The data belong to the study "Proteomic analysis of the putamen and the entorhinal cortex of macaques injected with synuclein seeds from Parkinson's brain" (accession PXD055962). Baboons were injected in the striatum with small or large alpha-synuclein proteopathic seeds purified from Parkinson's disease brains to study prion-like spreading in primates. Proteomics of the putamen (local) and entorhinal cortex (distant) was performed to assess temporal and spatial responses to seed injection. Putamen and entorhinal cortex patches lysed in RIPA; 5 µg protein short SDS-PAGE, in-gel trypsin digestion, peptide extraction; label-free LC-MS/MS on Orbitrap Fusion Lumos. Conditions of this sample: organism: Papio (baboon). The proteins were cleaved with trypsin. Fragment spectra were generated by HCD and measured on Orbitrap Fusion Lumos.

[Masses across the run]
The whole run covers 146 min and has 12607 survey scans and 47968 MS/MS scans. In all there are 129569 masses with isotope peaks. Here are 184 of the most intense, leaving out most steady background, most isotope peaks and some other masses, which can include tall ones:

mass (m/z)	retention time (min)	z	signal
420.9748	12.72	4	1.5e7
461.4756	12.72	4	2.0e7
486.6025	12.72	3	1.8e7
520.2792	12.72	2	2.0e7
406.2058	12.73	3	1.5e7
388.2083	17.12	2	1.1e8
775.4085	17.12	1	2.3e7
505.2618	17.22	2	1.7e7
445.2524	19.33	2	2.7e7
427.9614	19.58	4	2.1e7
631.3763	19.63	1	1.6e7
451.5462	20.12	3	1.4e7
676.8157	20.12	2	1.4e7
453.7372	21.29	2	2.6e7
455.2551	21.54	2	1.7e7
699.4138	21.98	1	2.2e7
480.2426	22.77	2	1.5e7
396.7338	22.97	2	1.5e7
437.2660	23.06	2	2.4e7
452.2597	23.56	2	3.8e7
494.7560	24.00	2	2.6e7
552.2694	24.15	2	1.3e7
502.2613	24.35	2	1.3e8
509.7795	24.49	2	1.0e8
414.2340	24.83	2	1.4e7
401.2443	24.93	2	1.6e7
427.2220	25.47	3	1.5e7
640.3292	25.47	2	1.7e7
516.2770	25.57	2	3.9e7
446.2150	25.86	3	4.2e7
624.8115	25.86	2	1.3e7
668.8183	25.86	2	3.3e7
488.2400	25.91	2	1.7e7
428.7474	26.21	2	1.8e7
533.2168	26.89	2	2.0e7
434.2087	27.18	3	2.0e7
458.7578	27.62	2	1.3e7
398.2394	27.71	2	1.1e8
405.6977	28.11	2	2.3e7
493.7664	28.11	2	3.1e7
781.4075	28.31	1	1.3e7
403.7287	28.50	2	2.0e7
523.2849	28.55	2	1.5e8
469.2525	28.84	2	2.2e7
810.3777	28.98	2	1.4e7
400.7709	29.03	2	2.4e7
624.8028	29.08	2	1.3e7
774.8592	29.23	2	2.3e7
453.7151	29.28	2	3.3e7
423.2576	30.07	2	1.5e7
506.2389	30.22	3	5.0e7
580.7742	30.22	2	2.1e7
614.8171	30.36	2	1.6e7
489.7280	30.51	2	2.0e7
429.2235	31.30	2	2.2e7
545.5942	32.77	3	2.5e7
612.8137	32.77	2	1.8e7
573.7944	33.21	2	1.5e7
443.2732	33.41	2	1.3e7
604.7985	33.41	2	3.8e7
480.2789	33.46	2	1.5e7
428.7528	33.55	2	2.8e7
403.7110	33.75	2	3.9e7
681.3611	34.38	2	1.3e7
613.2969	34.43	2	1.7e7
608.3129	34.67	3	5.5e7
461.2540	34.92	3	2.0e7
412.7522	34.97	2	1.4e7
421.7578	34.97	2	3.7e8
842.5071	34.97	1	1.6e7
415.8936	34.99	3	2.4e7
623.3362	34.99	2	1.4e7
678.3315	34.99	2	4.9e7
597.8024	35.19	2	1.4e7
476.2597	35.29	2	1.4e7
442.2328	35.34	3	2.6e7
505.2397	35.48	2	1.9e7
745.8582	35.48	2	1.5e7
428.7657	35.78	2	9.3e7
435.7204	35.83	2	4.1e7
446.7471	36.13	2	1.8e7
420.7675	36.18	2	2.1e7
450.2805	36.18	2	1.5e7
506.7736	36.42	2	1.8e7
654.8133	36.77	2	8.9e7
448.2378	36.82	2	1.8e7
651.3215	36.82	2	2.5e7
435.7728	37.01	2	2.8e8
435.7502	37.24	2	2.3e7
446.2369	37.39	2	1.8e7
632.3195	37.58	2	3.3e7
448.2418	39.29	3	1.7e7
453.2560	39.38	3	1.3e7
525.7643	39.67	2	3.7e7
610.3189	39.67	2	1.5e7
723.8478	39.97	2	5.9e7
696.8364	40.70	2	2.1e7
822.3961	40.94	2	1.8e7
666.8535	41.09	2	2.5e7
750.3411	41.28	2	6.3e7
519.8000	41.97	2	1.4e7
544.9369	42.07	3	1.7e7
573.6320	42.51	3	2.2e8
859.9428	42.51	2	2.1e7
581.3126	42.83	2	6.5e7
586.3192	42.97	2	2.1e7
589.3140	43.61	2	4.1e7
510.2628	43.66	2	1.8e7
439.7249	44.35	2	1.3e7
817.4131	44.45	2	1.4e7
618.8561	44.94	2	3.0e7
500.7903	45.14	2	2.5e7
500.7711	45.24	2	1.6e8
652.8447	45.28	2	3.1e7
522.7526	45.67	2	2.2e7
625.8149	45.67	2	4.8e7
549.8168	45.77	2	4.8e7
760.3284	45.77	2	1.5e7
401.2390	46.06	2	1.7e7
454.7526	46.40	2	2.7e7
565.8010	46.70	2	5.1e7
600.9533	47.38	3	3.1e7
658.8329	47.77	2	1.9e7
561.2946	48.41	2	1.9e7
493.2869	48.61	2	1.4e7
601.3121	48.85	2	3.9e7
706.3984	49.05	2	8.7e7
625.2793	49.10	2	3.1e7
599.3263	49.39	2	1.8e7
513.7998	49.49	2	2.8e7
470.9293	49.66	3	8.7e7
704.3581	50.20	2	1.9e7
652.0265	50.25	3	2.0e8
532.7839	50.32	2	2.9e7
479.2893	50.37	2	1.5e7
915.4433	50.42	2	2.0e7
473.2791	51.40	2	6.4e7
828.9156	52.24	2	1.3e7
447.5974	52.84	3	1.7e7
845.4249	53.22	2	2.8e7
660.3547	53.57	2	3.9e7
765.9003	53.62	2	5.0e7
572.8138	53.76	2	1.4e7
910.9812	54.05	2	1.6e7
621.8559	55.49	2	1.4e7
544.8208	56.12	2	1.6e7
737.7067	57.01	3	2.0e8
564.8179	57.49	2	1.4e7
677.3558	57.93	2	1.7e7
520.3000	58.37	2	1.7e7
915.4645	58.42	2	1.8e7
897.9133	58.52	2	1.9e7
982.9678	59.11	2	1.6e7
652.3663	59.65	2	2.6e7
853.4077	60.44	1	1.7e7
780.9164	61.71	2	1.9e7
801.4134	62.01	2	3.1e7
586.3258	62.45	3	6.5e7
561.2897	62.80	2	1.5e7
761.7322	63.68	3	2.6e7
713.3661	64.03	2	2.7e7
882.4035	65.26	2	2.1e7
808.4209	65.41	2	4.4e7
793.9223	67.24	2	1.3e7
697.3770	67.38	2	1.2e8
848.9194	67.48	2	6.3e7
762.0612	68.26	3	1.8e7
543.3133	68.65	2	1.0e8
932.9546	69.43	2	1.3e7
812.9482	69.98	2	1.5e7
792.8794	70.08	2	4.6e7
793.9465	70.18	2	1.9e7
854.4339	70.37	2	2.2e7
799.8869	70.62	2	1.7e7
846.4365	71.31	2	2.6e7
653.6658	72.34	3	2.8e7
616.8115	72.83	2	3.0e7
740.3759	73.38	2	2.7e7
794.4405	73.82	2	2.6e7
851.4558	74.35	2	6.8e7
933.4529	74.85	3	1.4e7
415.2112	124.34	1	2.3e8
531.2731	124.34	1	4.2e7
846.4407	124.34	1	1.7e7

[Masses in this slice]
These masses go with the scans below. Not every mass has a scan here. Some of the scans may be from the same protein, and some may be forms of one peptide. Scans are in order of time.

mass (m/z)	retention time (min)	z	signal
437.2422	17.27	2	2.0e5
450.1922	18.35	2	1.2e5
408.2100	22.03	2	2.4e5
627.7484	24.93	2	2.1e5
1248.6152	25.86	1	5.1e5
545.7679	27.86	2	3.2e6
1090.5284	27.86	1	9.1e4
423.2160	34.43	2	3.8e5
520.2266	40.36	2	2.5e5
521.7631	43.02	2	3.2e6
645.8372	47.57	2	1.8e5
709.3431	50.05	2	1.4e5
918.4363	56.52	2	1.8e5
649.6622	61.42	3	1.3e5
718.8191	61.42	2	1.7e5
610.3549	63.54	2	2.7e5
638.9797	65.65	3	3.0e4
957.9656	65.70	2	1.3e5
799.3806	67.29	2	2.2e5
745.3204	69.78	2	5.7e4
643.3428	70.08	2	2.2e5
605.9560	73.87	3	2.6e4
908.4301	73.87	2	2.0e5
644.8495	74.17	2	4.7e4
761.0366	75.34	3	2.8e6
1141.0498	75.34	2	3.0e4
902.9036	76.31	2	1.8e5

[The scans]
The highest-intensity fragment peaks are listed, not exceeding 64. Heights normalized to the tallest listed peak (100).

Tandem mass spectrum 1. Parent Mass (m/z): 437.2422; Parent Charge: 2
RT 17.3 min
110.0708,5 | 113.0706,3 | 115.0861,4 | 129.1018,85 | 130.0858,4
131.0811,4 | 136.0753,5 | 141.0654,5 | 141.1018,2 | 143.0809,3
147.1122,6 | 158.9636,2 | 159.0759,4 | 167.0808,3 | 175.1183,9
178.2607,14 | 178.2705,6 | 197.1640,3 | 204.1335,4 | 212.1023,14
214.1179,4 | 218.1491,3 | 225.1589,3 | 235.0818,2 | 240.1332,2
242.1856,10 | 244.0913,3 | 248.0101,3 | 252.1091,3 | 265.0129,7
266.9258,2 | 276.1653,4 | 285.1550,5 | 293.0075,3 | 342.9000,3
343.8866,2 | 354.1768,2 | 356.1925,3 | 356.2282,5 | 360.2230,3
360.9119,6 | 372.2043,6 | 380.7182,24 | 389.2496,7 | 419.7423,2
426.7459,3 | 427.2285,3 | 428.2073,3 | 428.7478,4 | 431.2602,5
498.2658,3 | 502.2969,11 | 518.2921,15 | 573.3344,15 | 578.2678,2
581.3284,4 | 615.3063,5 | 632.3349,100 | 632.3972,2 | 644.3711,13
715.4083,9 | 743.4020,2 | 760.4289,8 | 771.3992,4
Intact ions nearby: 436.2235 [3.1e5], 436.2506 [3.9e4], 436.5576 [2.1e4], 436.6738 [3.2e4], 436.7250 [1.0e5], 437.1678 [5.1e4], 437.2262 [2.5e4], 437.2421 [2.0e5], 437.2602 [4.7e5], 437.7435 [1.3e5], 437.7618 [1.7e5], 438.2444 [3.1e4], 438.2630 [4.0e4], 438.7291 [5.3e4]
Possible peptides:
- GTAAAAAAAAK (firm)
Source protein: Large ribosomal subunit protein eL14 (A0A2I3N5Z6, Papio anubis)
Peak labels: 129.1018 -> y1-H2O | 573.3344 -> y7 | 212.1023 -> b3-H2O | 644.3711 -> y8 | 502.2969 -> y6 | 715.4083 -> y9 | 147.1122 -> y1 | 141.0654 -> b2-H2O | 431.2602 -> y5 | 130.0858 -> y1-NH3 | 131.0811 -> a2 | 159.0759 -> b2 | 360.2230 -> y4 | 218.1491 -> y2 | 354.1768 -> b5-H2O

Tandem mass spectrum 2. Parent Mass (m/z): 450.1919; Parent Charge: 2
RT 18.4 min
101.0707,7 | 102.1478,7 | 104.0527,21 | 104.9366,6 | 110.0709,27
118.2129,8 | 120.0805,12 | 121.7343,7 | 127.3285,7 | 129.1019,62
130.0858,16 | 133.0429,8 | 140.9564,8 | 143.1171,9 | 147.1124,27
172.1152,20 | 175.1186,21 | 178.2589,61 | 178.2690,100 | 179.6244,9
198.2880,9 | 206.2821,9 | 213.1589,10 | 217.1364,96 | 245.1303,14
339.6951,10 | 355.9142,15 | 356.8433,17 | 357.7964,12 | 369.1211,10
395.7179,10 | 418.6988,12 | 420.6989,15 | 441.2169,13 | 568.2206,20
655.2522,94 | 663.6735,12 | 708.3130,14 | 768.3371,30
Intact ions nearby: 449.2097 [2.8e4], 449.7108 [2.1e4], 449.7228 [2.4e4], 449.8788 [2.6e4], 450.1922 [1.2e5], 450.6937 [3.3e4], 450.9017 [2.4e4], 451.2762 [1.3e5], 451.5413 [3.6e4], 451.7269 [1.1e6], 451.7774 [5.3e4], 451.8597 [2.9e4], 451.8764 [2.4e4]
Possible peptides:
- MLSSC(+71.04)C(+57.02)K (fair)
Source protein: Syntaxin-binding protein 1 (STXBP1, A0A2I3MJQ0, Papio anubis), if the peptide is right
Peak labels: 217.1364 -> a2 | 655.2522 -> y5 | 129.1019 -> y1-H2O | 768.3371 -> y6 | 147.1124 -> y1 | 104.0527 -> immonium M | 568.2206 -> y4 | 130.0858 -> y1-NH3 | 245.1303 -> b2 | 133.0429 -> immonium C(cam)

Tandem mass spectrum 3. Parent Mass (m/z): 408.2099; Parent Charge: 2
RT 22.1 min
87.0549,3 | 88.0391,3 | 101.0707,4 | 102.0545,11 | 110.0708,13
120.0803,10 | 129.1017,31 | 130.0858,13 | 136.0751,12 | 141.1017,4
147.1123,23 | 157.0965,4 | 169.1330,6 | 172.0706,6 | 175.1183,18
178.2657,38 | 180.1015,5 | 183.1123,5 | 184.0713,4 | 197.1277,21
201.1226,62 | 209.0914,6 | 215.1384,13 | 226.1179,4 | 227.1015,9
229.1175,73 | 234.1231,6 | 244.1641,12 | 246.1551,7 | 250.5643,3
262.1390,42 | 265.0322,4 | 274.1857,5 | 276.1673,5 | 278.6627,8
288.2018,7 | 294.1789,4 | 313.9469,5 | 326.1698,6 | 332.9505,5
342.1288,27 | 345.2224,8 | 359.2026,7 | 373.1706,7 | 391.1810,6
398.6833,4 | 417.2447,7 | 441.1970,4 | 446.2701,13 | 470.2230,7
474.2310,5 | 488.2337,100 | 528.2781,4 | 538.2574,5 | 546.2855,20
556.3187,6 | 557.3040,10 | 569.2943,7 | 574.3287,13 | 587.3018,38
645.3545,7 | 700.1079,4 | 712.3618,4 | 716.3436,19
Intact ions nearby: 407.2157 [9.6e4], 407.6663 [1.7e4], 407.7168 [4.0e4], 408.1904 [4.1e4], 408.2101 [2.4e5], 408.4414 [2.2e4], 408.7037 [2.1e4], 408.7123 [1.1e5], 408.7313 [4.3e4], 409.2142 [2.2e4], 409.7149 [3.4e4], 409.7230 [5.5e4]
Possible peptides:
- VEVPEDK (firm)
Source protein: Heat shock 70 kDa protein 4L (HSPA4L, A0A096NPS1, Papio anubis)
Peak labels: 488.2337 -> y4 | 229.1175 -> b2 | 201.1226 -> a2 | 262.1390 -> y2 | 587.3018 -> y5 | 129.1017 -> y1-H2O | 342.1288 -> internal-PED | 147.1123 -> y1 | 197.1277 -> internal-VP | 716.3436 -> y6 | 130.0858 -> y1-NH3 | 102.0545 -> immonium E | 227.1015 -> internal-PE | 569.2943 -> y5-H2O | 373.1706 -> y3-H2O | 470.2230 -> y4-H2O | 209.0914 -> internal-PE-H2O | 326.1698 -> internal-EVP | 169.1330 -> internal-VP-CO | 391.1810 -> y3 | 441.1970 -> internal-VPED | 88.0391 -> immonium D

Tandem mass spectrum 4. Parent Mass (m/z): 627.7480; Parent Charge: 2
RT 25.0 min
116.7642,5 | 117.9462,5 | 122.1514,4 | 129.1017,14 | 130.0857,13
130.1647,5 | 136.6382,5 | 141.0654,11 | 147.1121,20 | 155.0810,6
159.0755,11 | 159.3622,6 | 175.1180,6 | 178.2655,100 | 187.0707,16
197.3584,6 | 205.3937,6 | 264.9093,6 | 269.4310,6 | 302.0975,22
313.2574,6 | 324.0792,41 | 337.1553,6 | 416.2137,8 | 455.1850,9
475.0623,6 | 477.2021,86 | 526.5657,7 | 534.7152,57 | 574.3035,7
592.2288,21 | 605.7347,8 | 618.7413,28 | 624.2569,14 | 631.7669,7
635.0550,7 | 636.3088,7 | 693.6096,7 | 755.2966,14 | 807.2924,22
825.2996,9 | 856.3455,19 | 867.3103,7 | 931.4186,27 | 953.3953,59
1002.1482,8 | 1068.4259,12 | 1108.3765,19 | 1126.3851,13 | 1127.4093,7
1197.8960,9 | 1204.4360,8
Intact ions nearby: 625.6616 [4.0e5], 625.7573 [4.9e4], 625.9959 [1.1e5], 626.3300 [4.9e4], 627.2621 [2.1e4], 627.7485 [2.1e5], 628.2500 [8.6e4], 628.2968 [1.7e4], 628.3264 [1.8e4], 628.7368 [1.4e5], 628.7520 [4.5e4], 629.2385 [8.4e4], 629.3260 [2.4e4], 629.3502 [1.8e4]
Possible peptides:
- ADDPTMGEGPDK with a sodium ion in place of a proton (+21.982 Da); the site is not settled (good)
Source protein: Syntaxin-binding protein 1 (STXBP1, A0A2I3MJQ0, Papio anubis)
Peak labels: 477.2021 -> y9(2+) | 953.3953 -> y9 | 534.7152 -> y10(2+) | 618.7413 -> parent-H2O(2+) | 302.0975 -> b3 | 592.2288 -> y11(2+) | 147.1121 -> y1 | 1108.3765 -> b11 | 856.3455 -> y8 | 187.0707 -> b2 | 129.1017 -> y1-H2O | 755.2966 -> y7 | 624.2569 -> y6 | 130.0857 -> y1-NH3 | 1068.4259 -> y10 | 159.0755 -> a2 | 416.2137 -> y4 | 155.0810 -> internal-GP

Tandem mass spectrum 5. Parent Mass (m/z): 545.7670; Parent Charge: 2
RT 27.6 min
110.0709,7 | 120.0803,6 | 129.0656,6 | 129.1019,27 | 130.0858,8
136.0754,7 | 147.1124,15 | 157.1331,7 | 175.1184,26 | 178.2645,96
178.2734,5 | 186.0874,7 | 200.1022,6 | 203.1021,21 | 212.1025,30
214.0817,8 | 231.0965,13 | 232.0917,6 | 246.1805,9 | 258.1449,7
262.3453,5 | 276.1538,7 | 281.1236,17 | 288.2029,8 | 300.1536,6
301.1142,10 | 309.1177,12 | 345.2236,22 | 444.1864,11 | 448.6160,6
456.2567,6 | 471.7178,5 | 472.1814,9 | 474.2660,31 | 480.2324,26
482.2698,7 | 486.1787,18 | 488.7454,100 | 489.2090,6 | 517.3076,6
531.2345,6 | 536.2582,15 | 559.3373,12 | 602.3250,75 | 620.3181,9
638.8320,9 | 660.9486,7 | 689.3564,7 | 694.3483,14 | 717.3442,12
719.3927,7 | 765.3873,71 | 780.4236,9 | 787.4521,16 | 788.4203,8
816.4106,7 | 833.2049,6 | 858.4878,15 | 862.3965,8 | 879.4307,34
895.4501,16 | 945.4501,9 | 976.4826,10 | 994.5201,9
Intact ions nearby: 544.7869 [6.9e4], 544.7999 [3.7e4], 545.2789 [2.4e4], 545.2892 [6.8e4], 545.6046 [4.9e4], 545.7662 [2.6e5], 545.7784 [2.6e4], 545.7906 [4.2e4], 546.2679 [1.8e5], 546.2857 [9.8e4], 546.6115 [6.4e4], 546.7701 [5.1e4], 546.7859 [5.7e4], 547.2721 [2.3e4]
Possible peptides:
- GGPNYQEGLR (firm)
Source protein: ATP-citrate synthase (ACLY, A0A2I3M8B0, Papio anubis)
Peak labels: 488.7454 -> y8(2+) | 602.3250 -> y5 | 765.3873 -> y6 | 879.4307 -> y7 | 474.2660 -> y4 | 212.1025 -> b3 | 175.1184 -> y1 | 480.2324 -> y8-NH3(2+) | 345.2236 -> y3 | 309.1177 -> b4-NH3 | 976.4826 -> y8 | 472.1814 -> b5-NH3 | 288.2029 -> y2 | 862.3965 -> y7-NH3 | 136.0754 -> immonium Y | 489.2090 -> b5 | 456.2567 -> y4-H2O | 300.1536 -> internal-EGL

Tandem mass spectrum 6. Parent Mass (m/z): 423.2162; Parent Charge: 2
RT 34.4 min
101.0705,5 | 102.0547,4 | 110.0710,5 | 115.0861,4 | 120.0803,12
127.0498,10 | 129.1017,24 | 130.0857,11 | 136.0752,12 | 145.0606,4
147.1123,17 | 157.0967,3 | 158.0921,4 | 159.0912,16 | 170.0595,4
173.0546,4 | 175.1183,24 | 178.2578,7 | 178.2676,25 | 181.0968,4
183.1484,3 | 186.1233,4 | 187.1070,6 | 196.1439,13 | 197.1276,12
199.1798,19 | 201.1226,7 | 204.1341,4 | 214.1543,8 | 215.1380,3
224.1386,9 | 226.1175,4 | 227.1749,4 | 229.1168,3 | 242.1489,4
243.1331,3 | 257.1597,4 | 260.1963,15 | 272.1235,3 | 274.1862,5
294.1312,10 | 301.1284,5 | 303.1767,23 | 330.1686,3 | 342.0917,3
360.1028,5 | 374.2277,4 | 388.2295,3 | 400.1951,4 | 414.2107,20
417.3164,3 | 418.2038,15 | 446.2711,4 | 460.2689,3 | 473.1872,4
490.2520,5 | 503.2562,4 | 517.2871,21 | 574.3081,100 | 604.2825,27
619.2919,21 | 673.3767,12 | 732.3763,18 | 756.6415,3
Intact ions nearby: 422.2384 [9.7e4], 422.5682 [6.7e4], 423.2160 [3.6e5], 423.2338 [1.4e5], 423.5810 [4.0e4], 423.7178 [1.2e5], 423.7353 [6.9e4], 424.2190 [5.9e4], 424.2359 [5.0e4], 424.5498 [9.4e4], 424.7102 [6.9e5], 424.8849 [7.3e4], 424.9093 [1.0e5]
Possible peptides:
- GDVGGWVR (firm)
Source protein: Tubulin-specific chaperone D (TBCD, A0A096NTQ7, Papio anubis)
Peak labels: 574.3081 -> y5 | 175.1183 -> y1 | 517.2871 -> y4 | 414.2107 -> parent-H2O(2+) | 159.0912 -> immonium W | 673.3767 -> y6 | 274.1862 -> y2 | 301.1284 -> internal-GGW | 173.0546 -> b2 | 158.0921 -> y1-NH3 | 257.1597 -> y2-NH3 | 400.1951 -> internal-VGGW | 145.0606 -> a2 | 460.2689 -> y3 | 272.1235 -> b3

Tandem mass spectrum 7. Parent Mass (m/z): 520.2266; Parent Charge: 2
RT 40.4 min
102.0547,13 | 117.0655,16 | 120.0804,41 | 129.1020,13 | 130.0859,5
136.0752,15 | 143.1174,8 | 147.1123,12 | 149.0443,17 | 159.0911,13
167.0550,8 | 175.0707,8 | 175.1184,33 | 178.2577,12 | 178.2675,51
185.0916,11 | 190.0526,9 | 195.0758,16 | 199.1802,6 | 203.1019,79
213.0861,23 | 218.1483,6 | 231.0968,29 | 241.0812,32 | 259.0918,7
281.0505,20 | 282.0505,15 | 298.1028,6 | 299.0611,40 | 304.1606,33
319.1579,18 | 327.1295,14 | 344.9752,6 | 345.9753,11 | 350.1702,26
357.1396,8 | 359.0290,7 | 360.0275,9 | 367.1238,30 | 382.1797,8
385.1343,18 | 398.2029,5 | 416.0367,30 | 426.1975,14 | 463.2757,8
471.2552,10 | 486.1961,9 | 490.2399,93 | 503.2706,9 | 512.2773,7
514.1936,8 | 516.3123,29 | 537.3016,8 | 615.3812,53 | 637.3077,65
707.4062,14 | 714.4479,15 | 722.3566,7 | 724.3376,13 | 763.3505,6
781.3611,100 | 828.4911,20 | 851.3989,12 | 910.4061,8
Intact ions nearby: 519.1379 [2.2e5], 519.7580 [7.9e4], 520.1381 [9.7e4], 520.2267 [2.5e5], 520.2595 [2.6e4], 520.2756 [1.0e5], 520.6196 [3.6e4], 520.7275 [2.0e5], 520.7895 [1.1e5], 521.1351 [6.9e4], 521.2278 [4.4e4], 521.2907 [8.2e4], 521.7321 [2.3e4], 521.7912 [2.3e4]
Possible peptides:
- EEGSFWER (firm)
Source protein: Transporter (SLC6A7, A0A2I3ME54, Papio anubis)
Peak labels: 781.3611 -> y6 | 490.2399 -> y3 | 637.3077 -> y4 | 120.0804 -> immonium F | 304.1606 -> y2 | 175.1184 -> y1 | 241.0812 -> b2-H2O | 231.0968 -> a2 | 385.1343 -> b4-H2O | 319.1579 -> y4(2+) | 724.3376 -> y5 | 159.0911 -> immonium W | 102.0547 -> a1 | 910.4061 -> y7 | 382.1797 -> y6-H2O(2+) | 259.0918 -> b2 | 298.1028 -> b3-H2O | 763.3505 -> y6-H2O

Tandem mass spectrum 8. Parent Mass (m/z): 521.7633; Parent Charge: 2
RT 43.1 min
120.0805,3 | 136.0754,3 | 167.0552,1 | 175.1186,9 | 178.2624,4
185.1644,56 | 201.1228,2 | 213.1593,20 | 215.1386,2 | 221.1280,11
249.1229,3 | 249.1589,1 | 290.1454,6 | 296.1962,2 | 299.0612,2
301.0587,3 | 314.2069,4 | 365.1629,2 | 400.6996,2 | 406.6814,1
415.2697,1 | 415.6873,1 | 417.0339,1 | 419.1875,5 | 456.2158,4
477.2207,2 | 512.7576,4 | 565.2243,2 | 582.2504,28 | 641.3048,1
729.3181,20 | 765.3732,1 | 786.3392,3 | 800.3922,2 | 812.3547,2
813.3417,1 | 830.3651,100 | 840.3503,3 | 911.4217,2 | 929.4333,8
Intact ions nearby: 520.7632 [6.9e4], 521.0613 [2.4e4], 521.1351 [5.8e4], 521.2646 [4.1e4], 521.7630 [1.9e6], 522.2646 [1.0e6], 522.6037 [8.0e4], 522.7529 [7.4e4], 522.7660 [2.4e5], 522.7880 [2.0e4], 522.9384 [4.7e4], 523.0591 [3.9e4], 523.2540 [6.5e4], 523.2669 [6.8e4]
Possible peptides:
- LVTFYEDR (firm)
Source protein: Ketimine reductase mu-crystallin (CRYM, A0A096NHA3, Papio anubis)
Peak labels: 830.3651 -> y6 | 185.1644 -> a2 | 582.2504 -> y4 | 729.3181 -> y5 | 213.1593 -> b2 | 221.1280 -> internal-TF-CO | 175.1186 -> y1 | 929.4333 -> y7 | 290.1454 -> y2 | 419.1875 -> y3 | 512.7576 -> parent-H2O(2+) | 456.2158 -> y7-H2O(2+) | 314.2069 -> b3 | 249.1229 -> internal-TF | 136.0754 -> immonium Y | 120.0805 -> immonium F | 296.1962 -> b3-H2O | 812.3547 -> y6-H2O | 201.1228 -> internal-VT | 365.1629 -> y5(2+) | 911.4217 -> y7-H2O | 565.2243 -> y4-NH3 | 415.6873 -> y6(2+) | 813.3417 -> y6-NH3 | 406.6814 -> y6-H2O(2+)

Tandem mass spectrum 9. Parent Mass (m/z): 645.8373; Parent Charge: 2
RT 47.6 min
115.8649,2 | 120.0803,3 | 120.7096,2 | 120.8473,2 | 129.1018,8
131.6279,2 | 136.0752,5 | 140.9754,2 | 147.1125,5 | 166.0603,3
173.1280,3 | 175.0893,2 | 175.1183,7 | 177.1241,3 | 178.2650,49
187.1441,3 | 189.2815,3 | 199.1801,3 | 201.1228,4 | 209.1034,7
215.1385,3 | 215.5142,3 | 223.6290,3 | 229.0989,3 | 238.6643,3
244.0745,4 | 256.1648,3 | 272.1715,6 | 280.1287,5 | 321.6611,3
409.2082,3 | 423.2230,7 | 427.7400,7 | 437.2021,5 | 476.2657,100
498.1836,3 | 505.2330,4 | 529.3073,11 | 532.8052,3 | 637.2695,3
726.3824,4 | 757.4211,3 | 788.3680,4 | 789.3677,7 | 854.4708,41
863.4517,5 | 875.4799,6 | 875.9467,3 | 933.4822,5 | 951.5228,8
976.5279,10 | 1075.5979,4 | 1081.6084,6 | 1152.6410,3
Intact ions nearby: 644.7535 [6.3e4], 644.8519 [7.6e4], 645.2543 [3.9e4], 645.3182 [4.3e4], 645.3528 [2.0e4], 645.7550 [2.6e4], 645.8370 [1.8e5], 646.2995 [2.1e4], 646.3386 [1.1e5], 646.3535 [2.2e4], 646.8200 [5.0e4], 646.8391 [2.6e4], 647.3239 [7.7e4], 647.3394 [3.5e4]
Possible peptides:
- (-17.03)-QDLPPLDEKPR (firm)
Source protein: Heat shock 70 kDa protein 4L (HSPA4L, A0A096NPS1, Papio anubis)
Peak labels: 476.2657 -> y8(2+) | 854.4708 -> y7 | 529.3073 -> y4 | 951.5228 -> y8 | 423.2230 -> internal-DLPP | 175.1183 -> y1 | 427.7400 -> y7(2+) | 272.1715 -> y2 | 437.2021 -> b4 | 757.4211 -> y6 | 532.8052 -> y9(2+) | 409.2082 -> a4

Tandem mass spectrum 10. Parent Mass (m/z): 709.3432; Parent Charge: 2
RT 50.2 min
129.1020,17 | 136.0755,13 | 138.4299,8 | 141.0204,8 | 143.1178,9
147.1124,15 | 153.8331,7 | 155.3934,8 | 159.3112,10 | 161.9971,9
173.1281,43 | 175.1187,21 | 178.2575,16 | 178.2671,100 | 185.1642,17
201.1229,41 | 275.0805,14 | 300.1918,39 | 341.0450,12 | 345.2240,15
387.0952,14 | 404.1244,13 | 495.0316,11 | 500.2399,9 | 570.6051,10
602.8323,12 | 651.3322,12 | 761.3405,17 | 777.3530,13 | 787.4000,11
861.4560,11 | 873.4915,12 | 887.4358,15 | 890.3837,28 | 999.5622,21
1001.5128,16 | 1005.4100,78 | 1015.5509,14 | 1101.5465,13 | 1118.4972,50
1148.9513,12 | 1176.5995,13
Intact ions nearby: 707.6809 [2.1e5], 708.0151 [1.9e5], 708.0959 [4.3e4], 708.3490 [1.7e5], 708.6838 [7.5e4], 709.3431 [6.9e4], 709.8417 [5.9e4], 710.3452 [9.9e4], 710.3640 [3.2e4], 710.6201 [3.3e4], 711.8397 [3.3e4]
Possible peptides:
- SLVIDEGEDDLGR (firm)
Source protein: Copper chaperone for superoxide dismutase (CCS, A0A096MMD2, Papio anubis)
Peak labels: 1005.4100 -> y9 | 1118.4972 -> y10 | 173.1281 -> a2 | 201.1229 -> b2 | 300.1918 -> b3 | 890.3837 -> y8 | 175.1187 -> y1 | 761.3405 -> y7 | 345.2240 -> y3

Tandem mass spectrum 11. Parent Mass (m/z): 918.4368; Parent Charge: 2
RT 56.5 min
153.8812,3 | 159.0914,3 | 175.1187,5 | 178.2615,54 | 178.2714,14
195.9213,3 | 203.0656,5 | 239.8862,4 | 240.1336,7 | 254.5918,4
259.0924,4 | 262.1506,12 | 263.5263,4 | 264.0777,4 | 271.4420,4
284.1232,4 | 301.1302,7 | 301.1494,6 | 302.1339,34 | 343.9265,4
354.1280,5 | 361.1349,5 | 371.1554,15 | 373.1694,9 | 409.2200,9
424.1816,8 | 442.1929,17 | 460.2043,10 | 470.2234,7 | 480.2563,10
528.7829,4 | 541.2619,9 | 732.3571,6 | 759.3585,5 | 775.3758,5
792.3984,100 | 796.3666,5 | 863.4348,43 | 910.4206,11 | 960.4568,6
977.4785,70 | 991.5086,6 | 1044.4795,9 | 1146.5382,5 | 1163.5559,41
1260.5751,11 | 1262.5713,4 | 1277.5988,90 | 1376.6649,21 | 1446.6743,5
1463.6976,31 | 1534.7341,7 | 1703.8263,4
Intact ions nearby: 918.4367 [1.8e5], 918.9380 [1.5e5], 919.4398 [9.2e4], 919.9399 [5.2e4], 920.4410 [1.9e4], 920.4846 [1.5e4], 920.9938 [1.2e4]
Possible peptides:
- SDVASVNWNAPSQAFSR (firm)
Source protein: Tubulin-specific chaperone D (TBCD, A0A096NTQ7, Papio anubis)
Peak labels: 792.3984 -> y7 | 1277.5988 -> y11 | 977.4785 -> y9 | 863.4348 -> y8 | 1163.5559 -> y10 | 302.1339 -> b3 | 1463.6976 -> y13 | 1376.6649 -> y12 | 442.1929 -> b5-H2O | 262.1506 -> y2 | 1260.5751 -> y11-NH3 | 480.2563 -> y4 | 460.2043 -> b5 | 541.2619 -> b6-H2O | 373.1694 -> b4 | 409.2200 -> y3 | 1044.4795 -> b10 | 301.1302 -> internal-NW | 1534.7341 -> y14 | 960.4568 -> y9-NH3 | 301.1494 -> internal-SVN | 732.3571 -> y13(2+) | 759.3585 -> y14-NH3(2+) | 1446.6743 -> y13-NH3 | 175.1187 -> y1 | 203.0656 -> b2 | 775.3758 -> y7-NH3 | 1146.5382 -> y10-NH3 | 284.1232 -> b3-H2O | 159.0914 -> immonium W

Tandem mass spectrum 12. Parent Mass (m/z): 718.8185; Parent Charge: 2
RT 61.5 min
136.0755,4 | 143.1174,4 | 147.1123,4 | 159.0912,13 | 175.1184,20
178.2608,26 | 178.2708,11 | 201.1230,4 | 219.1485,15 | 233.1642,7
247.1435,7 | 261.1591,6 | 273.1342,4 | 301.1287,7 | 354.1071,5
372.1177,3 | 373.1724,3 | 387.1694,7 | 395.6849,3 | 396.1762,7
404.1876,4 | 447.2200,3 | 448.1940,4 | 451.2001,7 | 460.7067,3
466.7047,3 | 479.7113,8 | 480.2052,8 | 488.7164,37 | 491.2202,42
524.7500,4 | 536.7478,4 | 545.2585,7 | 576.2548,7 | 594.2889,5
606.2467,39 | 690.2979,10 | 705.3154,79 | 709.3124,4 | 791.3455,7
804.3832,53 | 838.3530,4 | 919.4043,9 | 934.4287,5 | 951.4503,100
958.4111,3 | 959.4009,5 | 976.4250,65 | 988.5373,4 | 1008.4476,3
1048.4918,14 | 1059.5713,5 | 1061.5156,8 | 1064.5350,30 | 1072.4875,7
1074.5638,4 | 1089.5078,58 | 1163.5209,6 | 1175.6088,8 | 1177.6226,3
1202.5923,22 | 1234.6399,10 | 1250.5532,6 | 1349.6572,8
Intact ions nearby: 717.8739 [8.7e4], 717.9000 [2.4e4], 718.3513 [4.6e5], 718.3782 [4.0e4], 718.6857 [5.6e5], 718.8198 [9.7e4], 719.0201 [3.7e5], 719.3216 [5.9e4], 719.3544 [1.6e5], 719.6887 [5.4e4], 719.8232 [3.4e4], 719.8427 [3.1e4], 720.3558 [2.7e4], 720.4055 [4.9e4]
Possible peptides:
- WSDPLEDFGNEK (firm)
Source protein: Serine/threonine-protein phosphatase (PPP3CA, A0A2I3N1U0, Papio anubis)
Peak labels: 951.4503 -> y8 | 1048.4918 -> y9 | 159.0912 -> immonium W | 1163.5209 -> y10 | 1250.5532 -> y11 | 594.2889 -> y5 | 838.3530 -> y7 | 709.3124 -> y6 | 524.7500 -> y9(2+) | 147.1123 -> y1 | 447.2200 -> y4 | 373.1724 -> y3-NH3

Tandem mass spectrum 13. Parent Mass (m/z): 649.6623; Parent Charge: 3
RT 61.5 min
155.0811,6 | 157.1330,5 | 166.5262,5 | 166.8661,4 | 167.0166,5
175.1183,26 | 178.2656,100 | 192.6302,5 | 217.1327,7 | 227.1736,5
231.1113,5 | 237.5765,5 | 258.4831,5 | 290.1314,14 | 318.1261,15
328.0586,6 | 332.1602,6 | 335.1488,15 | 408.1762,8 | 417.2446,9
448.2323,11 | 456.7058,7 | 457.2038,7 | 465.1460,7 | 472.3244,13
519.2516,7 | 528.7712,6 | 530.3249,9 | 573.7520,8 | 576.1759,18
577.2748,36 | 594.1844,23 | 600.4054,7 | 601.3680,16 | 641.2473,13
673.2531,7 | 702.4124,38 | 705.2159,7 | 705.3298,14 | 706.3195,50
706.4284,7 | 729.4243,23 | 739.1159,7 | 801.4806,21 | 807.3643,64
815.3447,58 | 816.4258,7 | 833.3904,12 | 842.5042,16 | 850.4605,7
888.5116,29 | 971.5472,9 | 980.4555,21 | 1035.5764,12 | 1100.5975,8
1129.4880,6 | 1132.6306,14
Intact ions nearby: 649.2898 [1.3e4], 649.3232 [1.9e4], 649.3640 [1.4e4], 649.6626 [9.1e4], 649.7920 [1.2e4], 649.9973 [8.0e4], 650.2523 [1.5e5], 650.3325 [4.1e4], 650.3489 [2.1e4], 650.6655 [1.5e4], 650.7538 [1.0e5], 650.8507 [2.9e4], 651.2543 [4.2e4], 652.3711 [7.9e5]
Possible peptides:
- RPSANC(+57.02)D(+14.02)PFSVTEALIR (tentative)
- R(+14.02)PSANC(+57.02)DPFSVTEALIR (tentative)
Localization is not certain.
Source protein: Glutamine synthetase (GLUL, A0A096NYR4, Papio anubis)
Peak labels (first sequence): 815.3447 -> b7 | 702.4124 -> y6 | 888.5116 -> y8 | 175.1183 -> y1 | 801.4806 -> y7 | 601.3680 -> y5 | 1132.6306 -> y10 | 472.3244 -> y4 | 1035.5764 -> y9 | 573.7520 -> b10(2+) | 408.1762 -> b7(2+) | 457.2038 -> b8(2+) 13C | 456.7058 -> b8(2+) | 332.1602 -> internal-PFS

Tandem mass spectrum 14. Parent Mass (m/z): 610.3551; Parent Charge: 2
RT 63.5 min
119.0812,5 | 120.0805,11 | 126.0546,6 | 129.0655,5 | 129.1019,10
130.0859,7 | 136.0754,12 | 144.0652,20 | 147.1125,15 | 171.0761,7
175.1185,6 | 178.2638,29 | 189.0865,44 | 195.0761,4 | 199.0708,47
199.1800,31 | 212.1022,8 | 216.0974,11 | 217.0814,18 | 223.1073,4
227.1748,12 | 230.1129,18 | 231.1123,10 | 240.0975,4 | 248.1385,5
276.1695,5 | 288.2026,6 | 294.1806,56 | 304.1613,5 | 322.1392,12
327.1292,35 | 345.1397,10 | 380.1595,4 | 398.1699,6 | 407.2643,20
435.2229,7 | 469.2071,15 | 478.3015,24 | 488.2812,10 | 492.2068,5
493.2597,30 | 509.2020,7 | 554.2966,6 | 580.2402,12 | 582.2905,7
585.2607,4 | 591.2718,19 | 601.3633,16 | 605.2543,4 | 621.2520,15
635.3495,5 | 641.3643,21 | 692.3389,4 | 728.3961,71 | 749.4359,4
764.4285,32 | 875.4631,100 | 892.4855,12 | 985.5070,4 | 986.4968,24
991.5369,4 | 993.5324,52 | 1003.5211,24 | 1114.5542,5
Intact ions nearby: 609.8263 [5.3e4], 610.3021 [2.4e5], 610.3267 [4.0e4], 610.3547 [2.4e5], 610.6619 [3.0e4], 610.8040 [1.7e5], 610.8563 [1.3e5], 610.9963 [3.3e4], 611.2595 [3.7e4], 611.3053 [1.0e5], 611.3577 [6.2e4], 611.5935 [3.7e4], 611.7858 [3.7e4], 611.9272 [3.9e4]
Possible peptides:
- LITQYLAELR (firm)
Source protein: Tubulin-specific chaperone D (TBCD, A0A096NTQ7, Papio anubis)
Peak labels: 875.4631 -> y7-NH3 | 993.5324 -> y8 | 764.4285 -> y6 | 199.1800 -> a2 | 601.3633 -> y5 | 136.0754 -> immonium Y | 227.1748 -> b2 | 892.4855 -> y7 | 488.2812 -> y4 | 175.1185 -> y1 | 288.2026 -> y2
Further peaks fit a co-eluting peptide: DTQFSYAIFK, charge 2, m/z 610.30; its peaks: 147.1125 -> y1 | 217.0814 -> b2 | 294.1806 -> y2 | 345.1397 -> b3 | 407.2643 -> y3 | 478.3015 -> y4 | 492.2068 -> b4 | 641.3643 -> y5 | 728.3961 -> y6 | 1003.5211 -> y8

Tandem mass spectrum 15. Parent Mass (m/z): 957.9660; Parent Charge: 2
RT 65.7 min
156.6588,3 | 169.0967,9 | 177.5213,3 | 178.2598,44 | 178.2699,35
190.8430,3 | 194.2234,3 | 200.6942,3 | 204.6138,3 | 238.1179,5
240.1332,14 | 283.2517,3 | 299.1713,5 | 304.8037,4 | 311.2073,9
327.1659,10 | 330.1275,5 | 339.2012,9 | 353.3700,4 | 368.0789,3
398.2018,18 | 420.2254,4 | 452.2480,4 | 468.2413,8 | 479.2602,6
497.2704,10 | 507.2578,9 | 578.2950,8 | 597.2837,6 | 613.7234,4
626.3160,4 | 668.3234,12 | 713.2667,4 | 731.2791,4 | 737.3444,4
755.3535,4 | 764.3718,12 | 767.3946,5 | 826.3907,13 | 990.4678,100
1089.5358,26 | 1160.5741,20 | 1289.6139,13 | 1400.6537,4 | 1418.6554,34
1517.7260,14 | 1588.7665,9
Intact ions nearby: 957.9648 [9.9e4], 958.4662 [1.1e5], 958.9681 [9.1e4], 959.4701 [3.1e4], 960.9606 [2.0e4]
Possible peptides:
- ASPAAVEEAVPEWASC(+57.02)LK (firm)
Source protein: Synaptopodin (SYNPO, A0A096N5T1, Papio anubis)
Peak labels: 990.4678 -> y8 | 1418.6554 -> y12 | 1089.5358 -> y9 | 1160.5741 -> y10 | 398.2018 -> b5 | 1517.7260 -> y13 | 240.1332 -> internal-PAA | 1289.6139 -> y11 | 826.3907 -> b9 | 764.3718 -> y6 | 327.1659 -> b4 | 497.2704 -> b6 | 339.2012 -> internal-PAAV | 169.0967 -> internal-PA | 1588.7665 -> y14 | 507.2578 -> y4 | 578.2950 -> y5 | 468.2413 -> internal-PAAVE | 597.2837 -> internal-PAAVEE | 479.2602 -> b6-H2O | 299.1713 -> a4 | 238.1179 -> b3-H2O | 330.1275 -> internal-EEA | 420.2254 -> y3 | 755.3535 -> b8 | 626.3160 -> b7 | 1400.6537 -> y12-H2O | 731.2791 -> internal-PEWASC(+57.02) | 737.3444 -> b8-H2O

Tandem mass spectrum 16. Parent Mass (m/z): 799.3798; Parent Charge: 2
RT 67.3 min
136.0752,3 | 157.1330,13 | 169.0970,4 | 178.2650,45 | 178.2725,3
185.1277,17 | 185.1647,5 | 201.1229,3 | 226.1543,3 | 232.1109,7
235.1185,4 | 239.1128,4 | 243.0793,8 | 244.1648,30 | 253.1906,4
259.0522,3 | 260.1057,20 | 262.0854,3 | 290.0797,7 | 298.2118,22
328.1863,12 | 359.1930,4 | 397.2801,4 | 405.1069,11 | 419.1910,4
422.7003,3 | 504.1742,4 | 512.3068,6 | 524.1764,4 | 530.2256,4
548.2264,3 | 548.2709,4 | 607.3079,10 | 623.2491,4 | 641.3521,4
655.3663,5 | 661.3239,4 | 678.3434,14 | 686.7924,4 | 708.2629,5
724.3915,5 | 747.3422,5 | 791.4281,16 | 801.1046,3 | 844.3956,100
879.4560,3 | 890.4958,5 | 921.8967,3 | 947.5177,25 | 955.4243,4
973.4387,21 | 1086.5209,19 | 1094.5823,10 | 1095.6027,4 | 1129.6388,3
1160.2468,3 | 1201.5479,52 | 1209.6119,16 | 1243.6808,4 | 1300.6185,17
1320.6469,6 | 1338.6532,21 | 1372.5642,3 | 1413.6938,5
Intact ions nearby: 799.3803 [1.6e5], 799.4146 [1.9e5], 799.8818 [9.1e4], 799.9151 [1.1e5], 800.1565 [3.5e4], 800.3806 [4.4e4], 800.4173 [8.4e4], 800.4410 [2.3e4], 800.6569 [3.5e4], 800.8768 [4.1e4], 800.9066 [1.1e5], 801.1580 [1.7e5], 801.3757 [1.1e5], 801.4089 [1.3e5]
Possible peptides:
- VC(+57.02)EDFGVIATFDPK (firm)
Source protein: Glutamine synthetase (GLUL, A0A096NYR4, Papio anubis)
Peak labels: 244.1648 -> y2 | 947.5177 -> y9 | 973.4387 -> b9-H2O | 1338.6532 -> y12 | 260.1057 -> b2 | 1209.6119 -> y11 | 791.4281 -> y7 | 678.3434 -> y6 | 405.1069 -> internal-C(+57.02)ED | 1094.5823 -> y10 | 607.3079 -> y5 | 232.1109 -> a2 | 1320.6469 -> y12-H2O | 890.4958 -> y8 | 708.2629 -> b6 | 359.1930 -> y3 | 661.3239 -> y6-NH3 | 504.1742 -> b4 | 419.1910 -> internal-DFGV | 226.1543 -> y2-H2O

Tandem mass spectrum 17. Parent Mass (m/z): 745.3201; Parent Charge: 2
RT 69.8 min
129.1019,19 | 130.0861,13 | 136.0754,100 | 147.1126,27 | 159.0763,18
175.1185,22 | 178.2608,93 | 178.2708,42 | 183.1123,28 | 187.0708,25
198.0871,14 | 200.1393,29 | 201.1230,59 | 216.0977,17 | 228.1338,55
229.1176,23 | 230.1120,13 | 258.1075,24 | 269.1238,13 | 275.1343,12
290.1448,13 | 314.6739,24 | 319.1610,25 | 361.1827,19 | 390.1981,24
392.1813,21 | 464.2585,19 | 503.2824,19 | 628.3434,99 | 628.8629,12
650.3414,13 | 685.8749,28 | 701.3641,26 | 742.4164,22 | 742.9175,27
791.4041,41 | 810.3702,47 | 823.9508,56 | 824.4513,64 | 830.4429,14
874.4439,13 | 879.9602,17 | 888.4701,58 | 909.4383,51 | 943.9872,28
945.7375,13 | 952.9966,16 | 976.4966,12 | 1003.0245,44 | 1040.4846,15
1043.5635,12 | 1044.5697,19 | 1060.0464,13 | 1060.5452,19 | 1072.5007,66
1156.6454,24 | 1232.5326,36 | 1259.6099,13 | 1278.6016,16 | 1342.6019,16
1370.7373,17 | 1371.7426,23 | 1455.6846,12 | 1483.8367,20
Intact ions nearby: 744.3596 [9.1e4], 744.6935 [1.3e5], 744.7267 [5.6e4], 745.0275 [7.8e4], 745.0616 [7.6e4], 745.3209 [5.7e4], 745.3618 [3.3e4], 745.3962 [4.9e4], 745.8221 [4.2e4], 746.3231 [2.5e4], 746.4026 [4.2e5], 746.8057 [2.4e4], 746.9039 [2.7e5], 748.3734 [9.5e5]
Possible peptides:
- DAAC(+57.02)YVC(+57.02)WAFAR (firm)
Source protein: Tubulin-specific chaperone D (TBCD, A0A096NTQ7, Papio anubis)
Peak labels: 136.0754 -> immonium Y | 1072.5007 -> y8 | 909.4383 -> y7 | 810.3702 -> y6 | 1232.5326 -> y9 | 187.0708 -> b2 | 258.1075 -> b3 | 175.1185 -> y1 | 464.2585 -> y4 | 159.0763 -> a2 | 650.3414 -> y5 | 230.1120 -> a3
Further peaks fit a co-eluting peptide: INTQEYLDVLGRPMVLAGDK, charge 3, m/z 744.73; its peaks: 147.1126 -> y1 | 228.1338 -> b2 | 319.1610 -> y3 | 390.1981 -> y4 | 503.2824 -> y5 | 830.4429 -> y8 | 1043.5635 -> y10 | 1156.6454 -> y11 | 1370.7373 -> y13

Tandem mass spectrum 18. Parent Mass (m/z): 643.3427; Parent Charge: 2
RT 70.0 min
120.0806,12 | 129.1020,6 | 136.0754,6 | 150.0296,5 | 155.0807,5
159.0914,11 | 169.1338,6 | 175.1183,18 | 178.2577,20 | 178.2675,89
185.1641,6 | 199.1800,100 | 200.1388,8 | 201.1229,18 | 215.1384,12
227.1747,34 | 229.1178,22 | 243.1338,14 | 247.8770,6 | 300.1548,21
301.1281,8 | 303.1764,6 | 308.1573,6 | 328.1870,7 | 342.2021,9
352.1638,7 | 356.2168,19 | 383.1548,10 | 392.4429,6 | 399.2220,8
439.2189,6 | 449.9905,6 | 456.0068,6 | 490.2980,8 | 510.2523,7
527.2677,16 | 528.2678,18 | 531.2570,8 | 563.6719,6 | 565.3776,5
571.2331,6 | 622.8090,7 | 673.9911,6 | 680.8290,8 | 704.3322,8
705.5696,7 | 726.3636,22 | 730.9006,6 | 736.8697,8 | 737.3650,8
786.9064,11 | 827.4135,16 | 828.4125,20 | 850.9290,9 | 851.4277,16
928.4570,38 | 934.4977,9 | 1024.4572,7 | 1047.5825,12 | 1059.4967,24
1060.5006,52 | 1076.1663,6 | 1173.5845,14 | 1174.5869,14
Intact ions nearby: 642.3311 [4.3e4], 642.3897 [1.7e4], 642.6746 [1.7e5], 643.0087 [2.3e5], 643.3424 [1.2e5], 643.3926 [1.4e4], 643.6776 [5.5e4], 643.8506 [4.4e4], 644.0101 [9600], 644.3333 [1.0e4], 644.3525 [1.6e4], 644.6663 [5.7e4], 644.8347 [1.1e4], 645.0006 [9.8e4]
Possible peptides: no reliable match
Part of the spectrum fits: IIEVIDAIMTTAQSHQR, charge 3, m/z 642.67; its peaks: 175.1183 -> y1 | 227.1747 -> b2 | 303.1764 -> y2 | 356.2168 -> b3 | 527.2677 -> y4 | 726.3636 -> y6 | 827.4135 -> y7 | 928.4570 -> y8 | 1059.4967 -> y9

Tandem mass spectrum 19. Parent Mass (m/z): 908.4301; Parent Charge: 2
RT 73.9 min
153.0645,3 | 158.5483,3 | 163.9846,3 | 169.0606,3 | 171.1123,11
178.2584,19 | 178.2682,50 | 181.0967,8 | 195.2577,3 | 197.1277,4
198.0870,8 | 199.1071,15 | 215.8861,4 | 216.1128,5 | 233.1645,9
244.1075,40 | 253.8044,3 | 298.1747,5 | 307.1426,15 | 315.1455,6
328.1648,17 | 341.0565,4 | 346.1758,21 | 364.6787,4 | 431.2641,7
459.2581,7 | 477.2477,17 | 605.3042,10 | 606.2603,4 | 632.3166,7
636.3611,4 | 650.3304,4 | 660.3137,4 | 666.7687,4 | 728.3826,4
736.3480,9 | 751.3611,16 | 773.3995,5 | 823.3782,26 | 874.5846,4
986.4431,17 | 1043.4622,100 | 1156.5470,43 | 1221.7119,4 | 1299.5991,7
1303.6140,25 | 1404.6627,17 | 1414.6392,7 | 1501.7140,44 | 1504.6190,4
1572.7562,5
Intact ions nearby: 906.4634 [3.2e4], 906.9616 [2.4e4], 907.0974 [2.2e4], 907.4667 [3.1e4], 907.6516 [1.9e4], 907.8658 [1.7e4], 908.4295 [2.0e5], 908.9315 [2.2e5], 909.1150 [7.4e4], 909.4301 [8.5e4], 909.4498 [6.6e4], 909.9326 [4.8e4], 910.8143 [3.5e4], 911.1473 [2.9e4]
Possible peptides:
- GWAPTFIGYSMQGLC(+57.02)K (firm)
Source protein: Solute carrier family 25 member 3 (A0A8I5NFY3, Papio anubis)
Peak labels: 1043.4622 -> y9 | 1501.7140 -> y13 | 1156.5470 -> y10 | 244.1075 -> b2 | 823.3782 -> y7 | 1303.6140 -> y11 | 346.1758 -> internal-PTF | 1404.6627 -> y12 | 477.2477 -> y4 | 328.1648 -> internal-PTF-H2O | 986.4431 -> y8 | 751.3611 -> y13(2+) | 307.1426 -> y2 | 199.1071 -> internal-PT | 171.1123 -> internal-IG | 605.3042 -> y5 | 736.3480 -> y6 | 181.0967 -> internal-PT-H2O | 459.2581 -> internal-PTFI | 632.3166 -> a6 | 315.1455 -> b3 | 1572.7562 -> y14 | 216.1128 -> a2 | 773.3995 -> b7 | 660.3137 -> b6

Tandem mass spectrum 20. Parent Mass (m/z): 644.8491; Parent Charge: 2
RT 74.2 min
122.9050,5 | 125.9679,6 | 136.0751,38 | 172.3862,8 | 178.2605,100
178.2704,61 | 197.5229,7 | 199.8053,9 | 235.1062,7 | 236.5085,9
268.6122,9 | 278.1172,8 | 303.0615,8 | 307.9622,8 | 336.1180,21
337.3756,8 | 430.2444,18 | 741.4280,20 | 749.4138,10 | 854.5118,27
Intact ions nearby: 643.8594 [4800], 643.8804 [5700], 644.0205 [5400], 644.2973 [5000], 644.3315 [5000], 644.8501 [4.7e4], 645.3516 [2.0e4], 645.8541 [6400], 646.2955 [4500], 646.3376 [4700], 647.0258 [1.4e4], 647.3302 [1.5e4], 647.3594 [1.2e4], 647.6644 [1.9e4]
Possible peptides:
- DGYVLTPLPWK (good)
Source protein: Family with sequence similarity 171 member B (FAM171B, A0A096N7Z9, Papio anubis)
Peak labels: 136.0751 -> immonium Y | 854.5118 -> y7 | 336.1180 -> b3 | 741.4280 -> y6 | 430.2444 -> y3

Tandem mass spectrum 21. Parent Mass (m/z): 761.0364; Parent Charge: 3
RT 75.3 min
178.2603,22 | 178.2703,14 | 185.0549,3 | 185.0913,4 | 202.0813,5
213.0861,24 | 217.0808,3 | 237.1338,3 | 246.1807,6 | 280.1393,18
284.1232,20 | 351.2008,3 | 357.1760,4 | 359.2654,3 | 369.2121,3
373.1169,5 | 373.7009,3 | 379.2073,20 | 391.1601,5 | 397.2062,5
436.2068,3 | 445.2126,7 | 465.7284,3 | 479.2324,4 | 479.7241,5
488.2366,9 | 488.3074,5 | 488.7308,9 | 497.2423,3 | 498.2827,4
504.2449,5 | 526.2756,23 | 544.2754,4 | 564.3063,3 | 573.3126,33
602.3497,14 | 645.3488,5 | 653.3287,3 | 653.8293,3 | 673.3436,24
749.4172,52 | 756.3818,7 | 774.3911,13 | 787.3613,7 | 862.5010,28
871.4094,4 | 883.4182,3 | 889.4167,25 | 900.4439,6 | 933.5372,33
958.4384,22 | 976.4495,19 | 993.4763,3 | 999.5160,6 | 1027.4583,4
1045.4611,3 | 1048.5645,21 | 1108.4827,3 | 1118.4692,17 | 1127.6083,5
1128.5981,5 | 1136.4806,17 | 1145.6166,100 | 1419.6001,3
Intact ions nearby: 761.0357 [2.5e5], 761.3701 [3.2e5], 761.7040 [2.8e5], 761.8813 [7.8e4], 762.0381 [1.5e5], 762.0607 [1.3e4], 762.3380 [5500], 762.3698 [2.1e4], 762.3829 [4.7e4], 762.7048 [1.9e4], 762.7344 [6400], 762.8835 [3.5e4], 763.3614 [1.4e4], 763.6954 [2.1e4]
Possible peptides:
- AAHVFFTDSC(+57.02)PDALFNELVK (firm)
Source protein: Syntaxin-binding protein 1 (STXBP1, A0A2I3MJQ0, Papio anubis)
Peak labels: 1145.6166 -> y10 | 749.4172 -> y6 | 933.5372 -> y8 | 573.3126 -> y10(2+) | 862.5010 -> y7 | 889.4167 -> b8 | 213.0861 -> internal-PD | 673.3436 -> b6 | 526.2756 -> b5 | 958.4384 -> b9-H2O | 1048.5645 -> y9 | 379.2073 -> b4 | 284.1232 -> internal-PDA | 976.4495 -> b9 | 280.1393 -> b3 | 1136.4806 -> b10 | 1118.4692 -> b10-H2O | 602.3497 -> y5 | 774.3911 -> b7 | 488.7308 -> b9(2+) | 756.3818 -> b7-H2O | 445.2126 -> b8(2+) | 246.1807 -> y2 | 504.2449 -> internal-LFNE | 1128.5981 -> y10-NH3 | 373.1169 -> internal-C(+57.02)PD | 488.3074 -> y4 | 479.7241 -> b9-H2O(2+) | 1127.6083 -> y10-H2O | 391.1601 -> internal-FNE | 645.3488 -> a6 | 397.2062 -> internal-PDAL | 871.4094 -> b8-H2O | 357.1760 -> internal-NEL | 498.2827 -> a5 | 185.0913 -> internal-PD-CO | 544.2754 -> internal-PDALF | 1419.6001 -> b13 | 237.1338 -> internal-HV | 436.2068 -> b8-H2O(2+) | 359.2654 -> y3 | 1108.4827 -> a10 | 653.3287 -> y11(2+) | 653.8293 -> y11(2+) 13C | 564.3063 -> y10-H2O(2+) | 217.0808 -> internal-TD

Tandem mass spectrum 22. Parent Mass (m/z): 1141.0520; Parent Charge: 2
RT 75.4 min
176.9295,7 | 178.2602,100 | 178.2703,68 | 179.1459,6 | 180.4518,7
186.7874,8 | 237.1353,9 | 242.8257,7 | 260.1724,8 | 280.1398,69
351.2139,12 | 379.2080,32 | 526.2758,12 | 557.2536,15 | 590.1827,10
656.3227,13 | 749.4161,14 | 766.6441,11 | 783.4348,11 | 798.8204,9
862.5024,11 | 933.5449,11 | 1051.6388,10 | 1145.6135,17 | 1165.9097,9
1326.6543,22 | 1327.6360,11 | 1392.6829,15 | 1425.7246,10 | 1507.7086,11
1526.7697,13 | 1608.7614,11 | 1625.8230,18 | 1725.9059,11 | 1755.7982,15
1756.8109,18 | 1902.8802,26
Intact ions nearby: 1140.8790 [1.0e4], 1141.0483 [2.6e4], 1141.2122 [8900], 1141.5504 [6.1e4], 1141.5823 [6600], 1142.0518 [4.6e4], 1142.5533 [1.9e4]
The same neutral mass as scan 21, in a different charge state and at about the same time. Shared peaks include that scan's b3, b4, b5, y6, y7, y8 and y10.
Possible peptides:
- AAHVFFTDSC(+57.02)PDALFNELVK (firm)
Source protein: Syntaxin-binding protein 1 (STXBP1, A0A2I3MJQ0, Papio anubis)
Peak labels: 280.1398 -> b3 | 379.2080 -> b4 | 1902.8802 -> y16 | 1145.6135 -> y10 | 1392.6829 -> y12 | 749.4161 -> y6 | 526.2758 -> b5 | 351.2139 -> a4 | 1608.7614 -> y14 | 1507.7086 -> y13 | 933.5449 -> y8 | 862.5024 -> y7

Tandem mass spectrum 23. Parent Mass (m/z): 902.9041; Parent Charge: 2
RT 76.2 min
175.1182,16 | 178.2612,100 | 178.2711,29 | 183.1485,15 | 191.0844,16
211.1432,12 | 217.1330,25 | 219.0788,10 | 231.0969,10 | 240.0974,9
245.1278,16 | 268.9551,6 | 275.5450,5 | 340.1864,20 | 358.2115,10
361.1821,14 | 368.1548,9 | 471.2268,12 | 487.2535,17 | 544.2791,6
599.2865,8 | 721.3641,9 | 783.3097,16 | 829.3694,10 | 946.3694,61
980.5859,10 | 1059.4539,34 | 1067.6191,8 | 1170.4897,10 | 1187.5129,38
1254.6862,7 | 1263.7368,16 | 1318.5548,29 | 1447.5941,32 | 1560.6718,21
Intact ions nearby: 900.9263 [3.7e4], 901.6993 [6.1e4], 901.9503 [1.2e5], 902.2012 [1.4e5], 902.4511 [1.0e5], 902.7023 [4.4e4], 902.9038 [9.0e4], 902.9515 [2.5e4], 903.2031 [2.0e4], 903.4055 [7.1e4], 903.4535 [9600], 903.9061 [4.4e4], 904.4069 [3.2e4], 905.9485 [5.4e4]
Possible peptides:
- FPLEMQIYC(+57.02)FDADR (firm)
Source protein: Receptor-type tyrosine-protein phosphatase zeta (PTPRZ1, A0A096MQ68, Papio anubis)
Peak labels: 946.3694 -> y7 | 1187.5129 -> y9 | 1059.4539 -> y8 | 1447.5941 -> y11 | 1318.5548 -> y10 | 217.1330 -> a2 | 1560.6718 -> y12 | 340.1864 -> internal-PLE | 487.2535 -> b4 | 245.1278 -> b2 | 783.3097 -> y6 | 175.1182 -> y1 | 183.1485 -> internal-PL-CO | 361.1821 -> y3 | 211.1432 -> internal-PL | 471.2268 -> internal-PLEM | 829.3694 -> y13(2+) | 358.2115 -> b3 | 1170.4897 -> y9-NH3 | 599.2865 -> internal-PLEMQ

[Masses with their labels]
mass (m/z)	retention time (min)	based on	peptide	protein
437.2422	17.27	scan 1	GTAAAAAAAAK	Large ribosomal subunit protein eL14 (A0A2I3N5Z6)
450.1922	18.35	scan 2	MLSSC(+71.04)C(+57.02)K (uncertain)	STXBP1, if the peptide is right
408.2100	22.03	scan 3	VEVPEDK	HSPA4L
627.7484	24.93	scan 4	ADDPTMGEGPDK with a sodium ion in place of a proton (+21.982 Da) (unlocalised)	STXBP1
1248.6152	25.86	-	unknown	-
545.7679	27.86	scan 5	GGPNYQEGLR	ACLY
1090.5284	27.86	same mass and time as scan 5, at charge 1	GGPNYQEGLR	ACLY
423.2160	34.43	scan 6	GDVGGWVR	TBCD
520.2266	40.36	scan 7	EEGSFWER	SLC6A7
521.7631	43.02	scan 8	LVTFYEDR	CRYM
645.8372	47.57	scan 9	(-17.03)-QDLPPLDEKPR	HSPA4L
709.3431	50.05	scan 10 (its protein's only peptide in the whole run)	SLVIDEGEDDLGR	CCS (rests on one peptide)
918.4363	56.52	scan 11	SDVASVNWNAPSQAFSR	TBCD
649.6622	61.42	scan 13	RPSANC(+57.02)D(+14.02)PFSVTEALIR (site uncertain)	GLUL
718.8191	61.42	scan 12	WSDPLEDFGNEK	PPP3CA
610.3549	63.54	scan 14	LITQYLAELR	TBCD
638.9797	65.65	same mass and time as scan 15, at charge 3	ASPAAVEEAVPEWASC(+57.02)LK	SYNPO
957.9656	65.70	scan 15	ASPAAVEEAVPEWASC(+57.02)LK	SYNPO
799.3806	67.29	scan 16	VC(+57.02)EDFGVIATFDPK	GLUL
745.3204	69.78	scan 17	DAAC(+57.02)YVC(+57.02)WAFAR	TBCD
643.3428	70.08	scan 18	unknown	-
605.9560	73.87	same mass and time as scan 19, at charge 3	GWAPTFIGYSMQGLC(+57.02)K	Solute carrier family 25 member 3 (A0A8I5NFY3)
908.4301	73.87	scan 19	GWAPTFIGYSMQGLC(+57.02)K	Solute carrier family 25 member 3 (A0A8I5NFY3)
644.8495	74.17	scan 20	DGYVLTPLPWK	FAM171B
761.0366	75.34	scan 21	AAHVFFTDSC(+57.02)PDALFNELVK	STXBP1
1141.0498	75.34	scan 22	AAHVFFTDSC(+57.02)PDALFNELVK	STXBP1
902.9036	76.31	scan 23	FPLEMQIYC(+57.02)FDADR	PTPRZ1

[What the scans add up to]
- Scans 3 and 9: 2 peptides of Heat shock 70 kDa protein 4L (HSPA4L, A0A096NPS1, Papio anubis). These scans cover residues 186-196 and 794-800 of its 840 residues.
- Scans 4, 21 and 22: 2 peptides of Syntaxin-binding protein 1 (STXBP1, A0A2I3MJQ0, Papio anubis). These scans cover residues 101-120 and 214-225 of its 594 residues. Scan 2 may belong here too.
- Scans 6, 11, 14 and 17: 4 peptides of Tubulin-specific chaperone D (TBCD, A0A096NTQ7, Papio anubis). These scans cover residues 465-476, 756-765, 865-872 and 952-968 of its 1255 residues.
- Scans 13 and 16: 2 peptides of Glutamine synthetase (GLUL, A0A096NYR4, Papio anubis). These scans cover residues 228-241 and 341-357 of its 373 residues.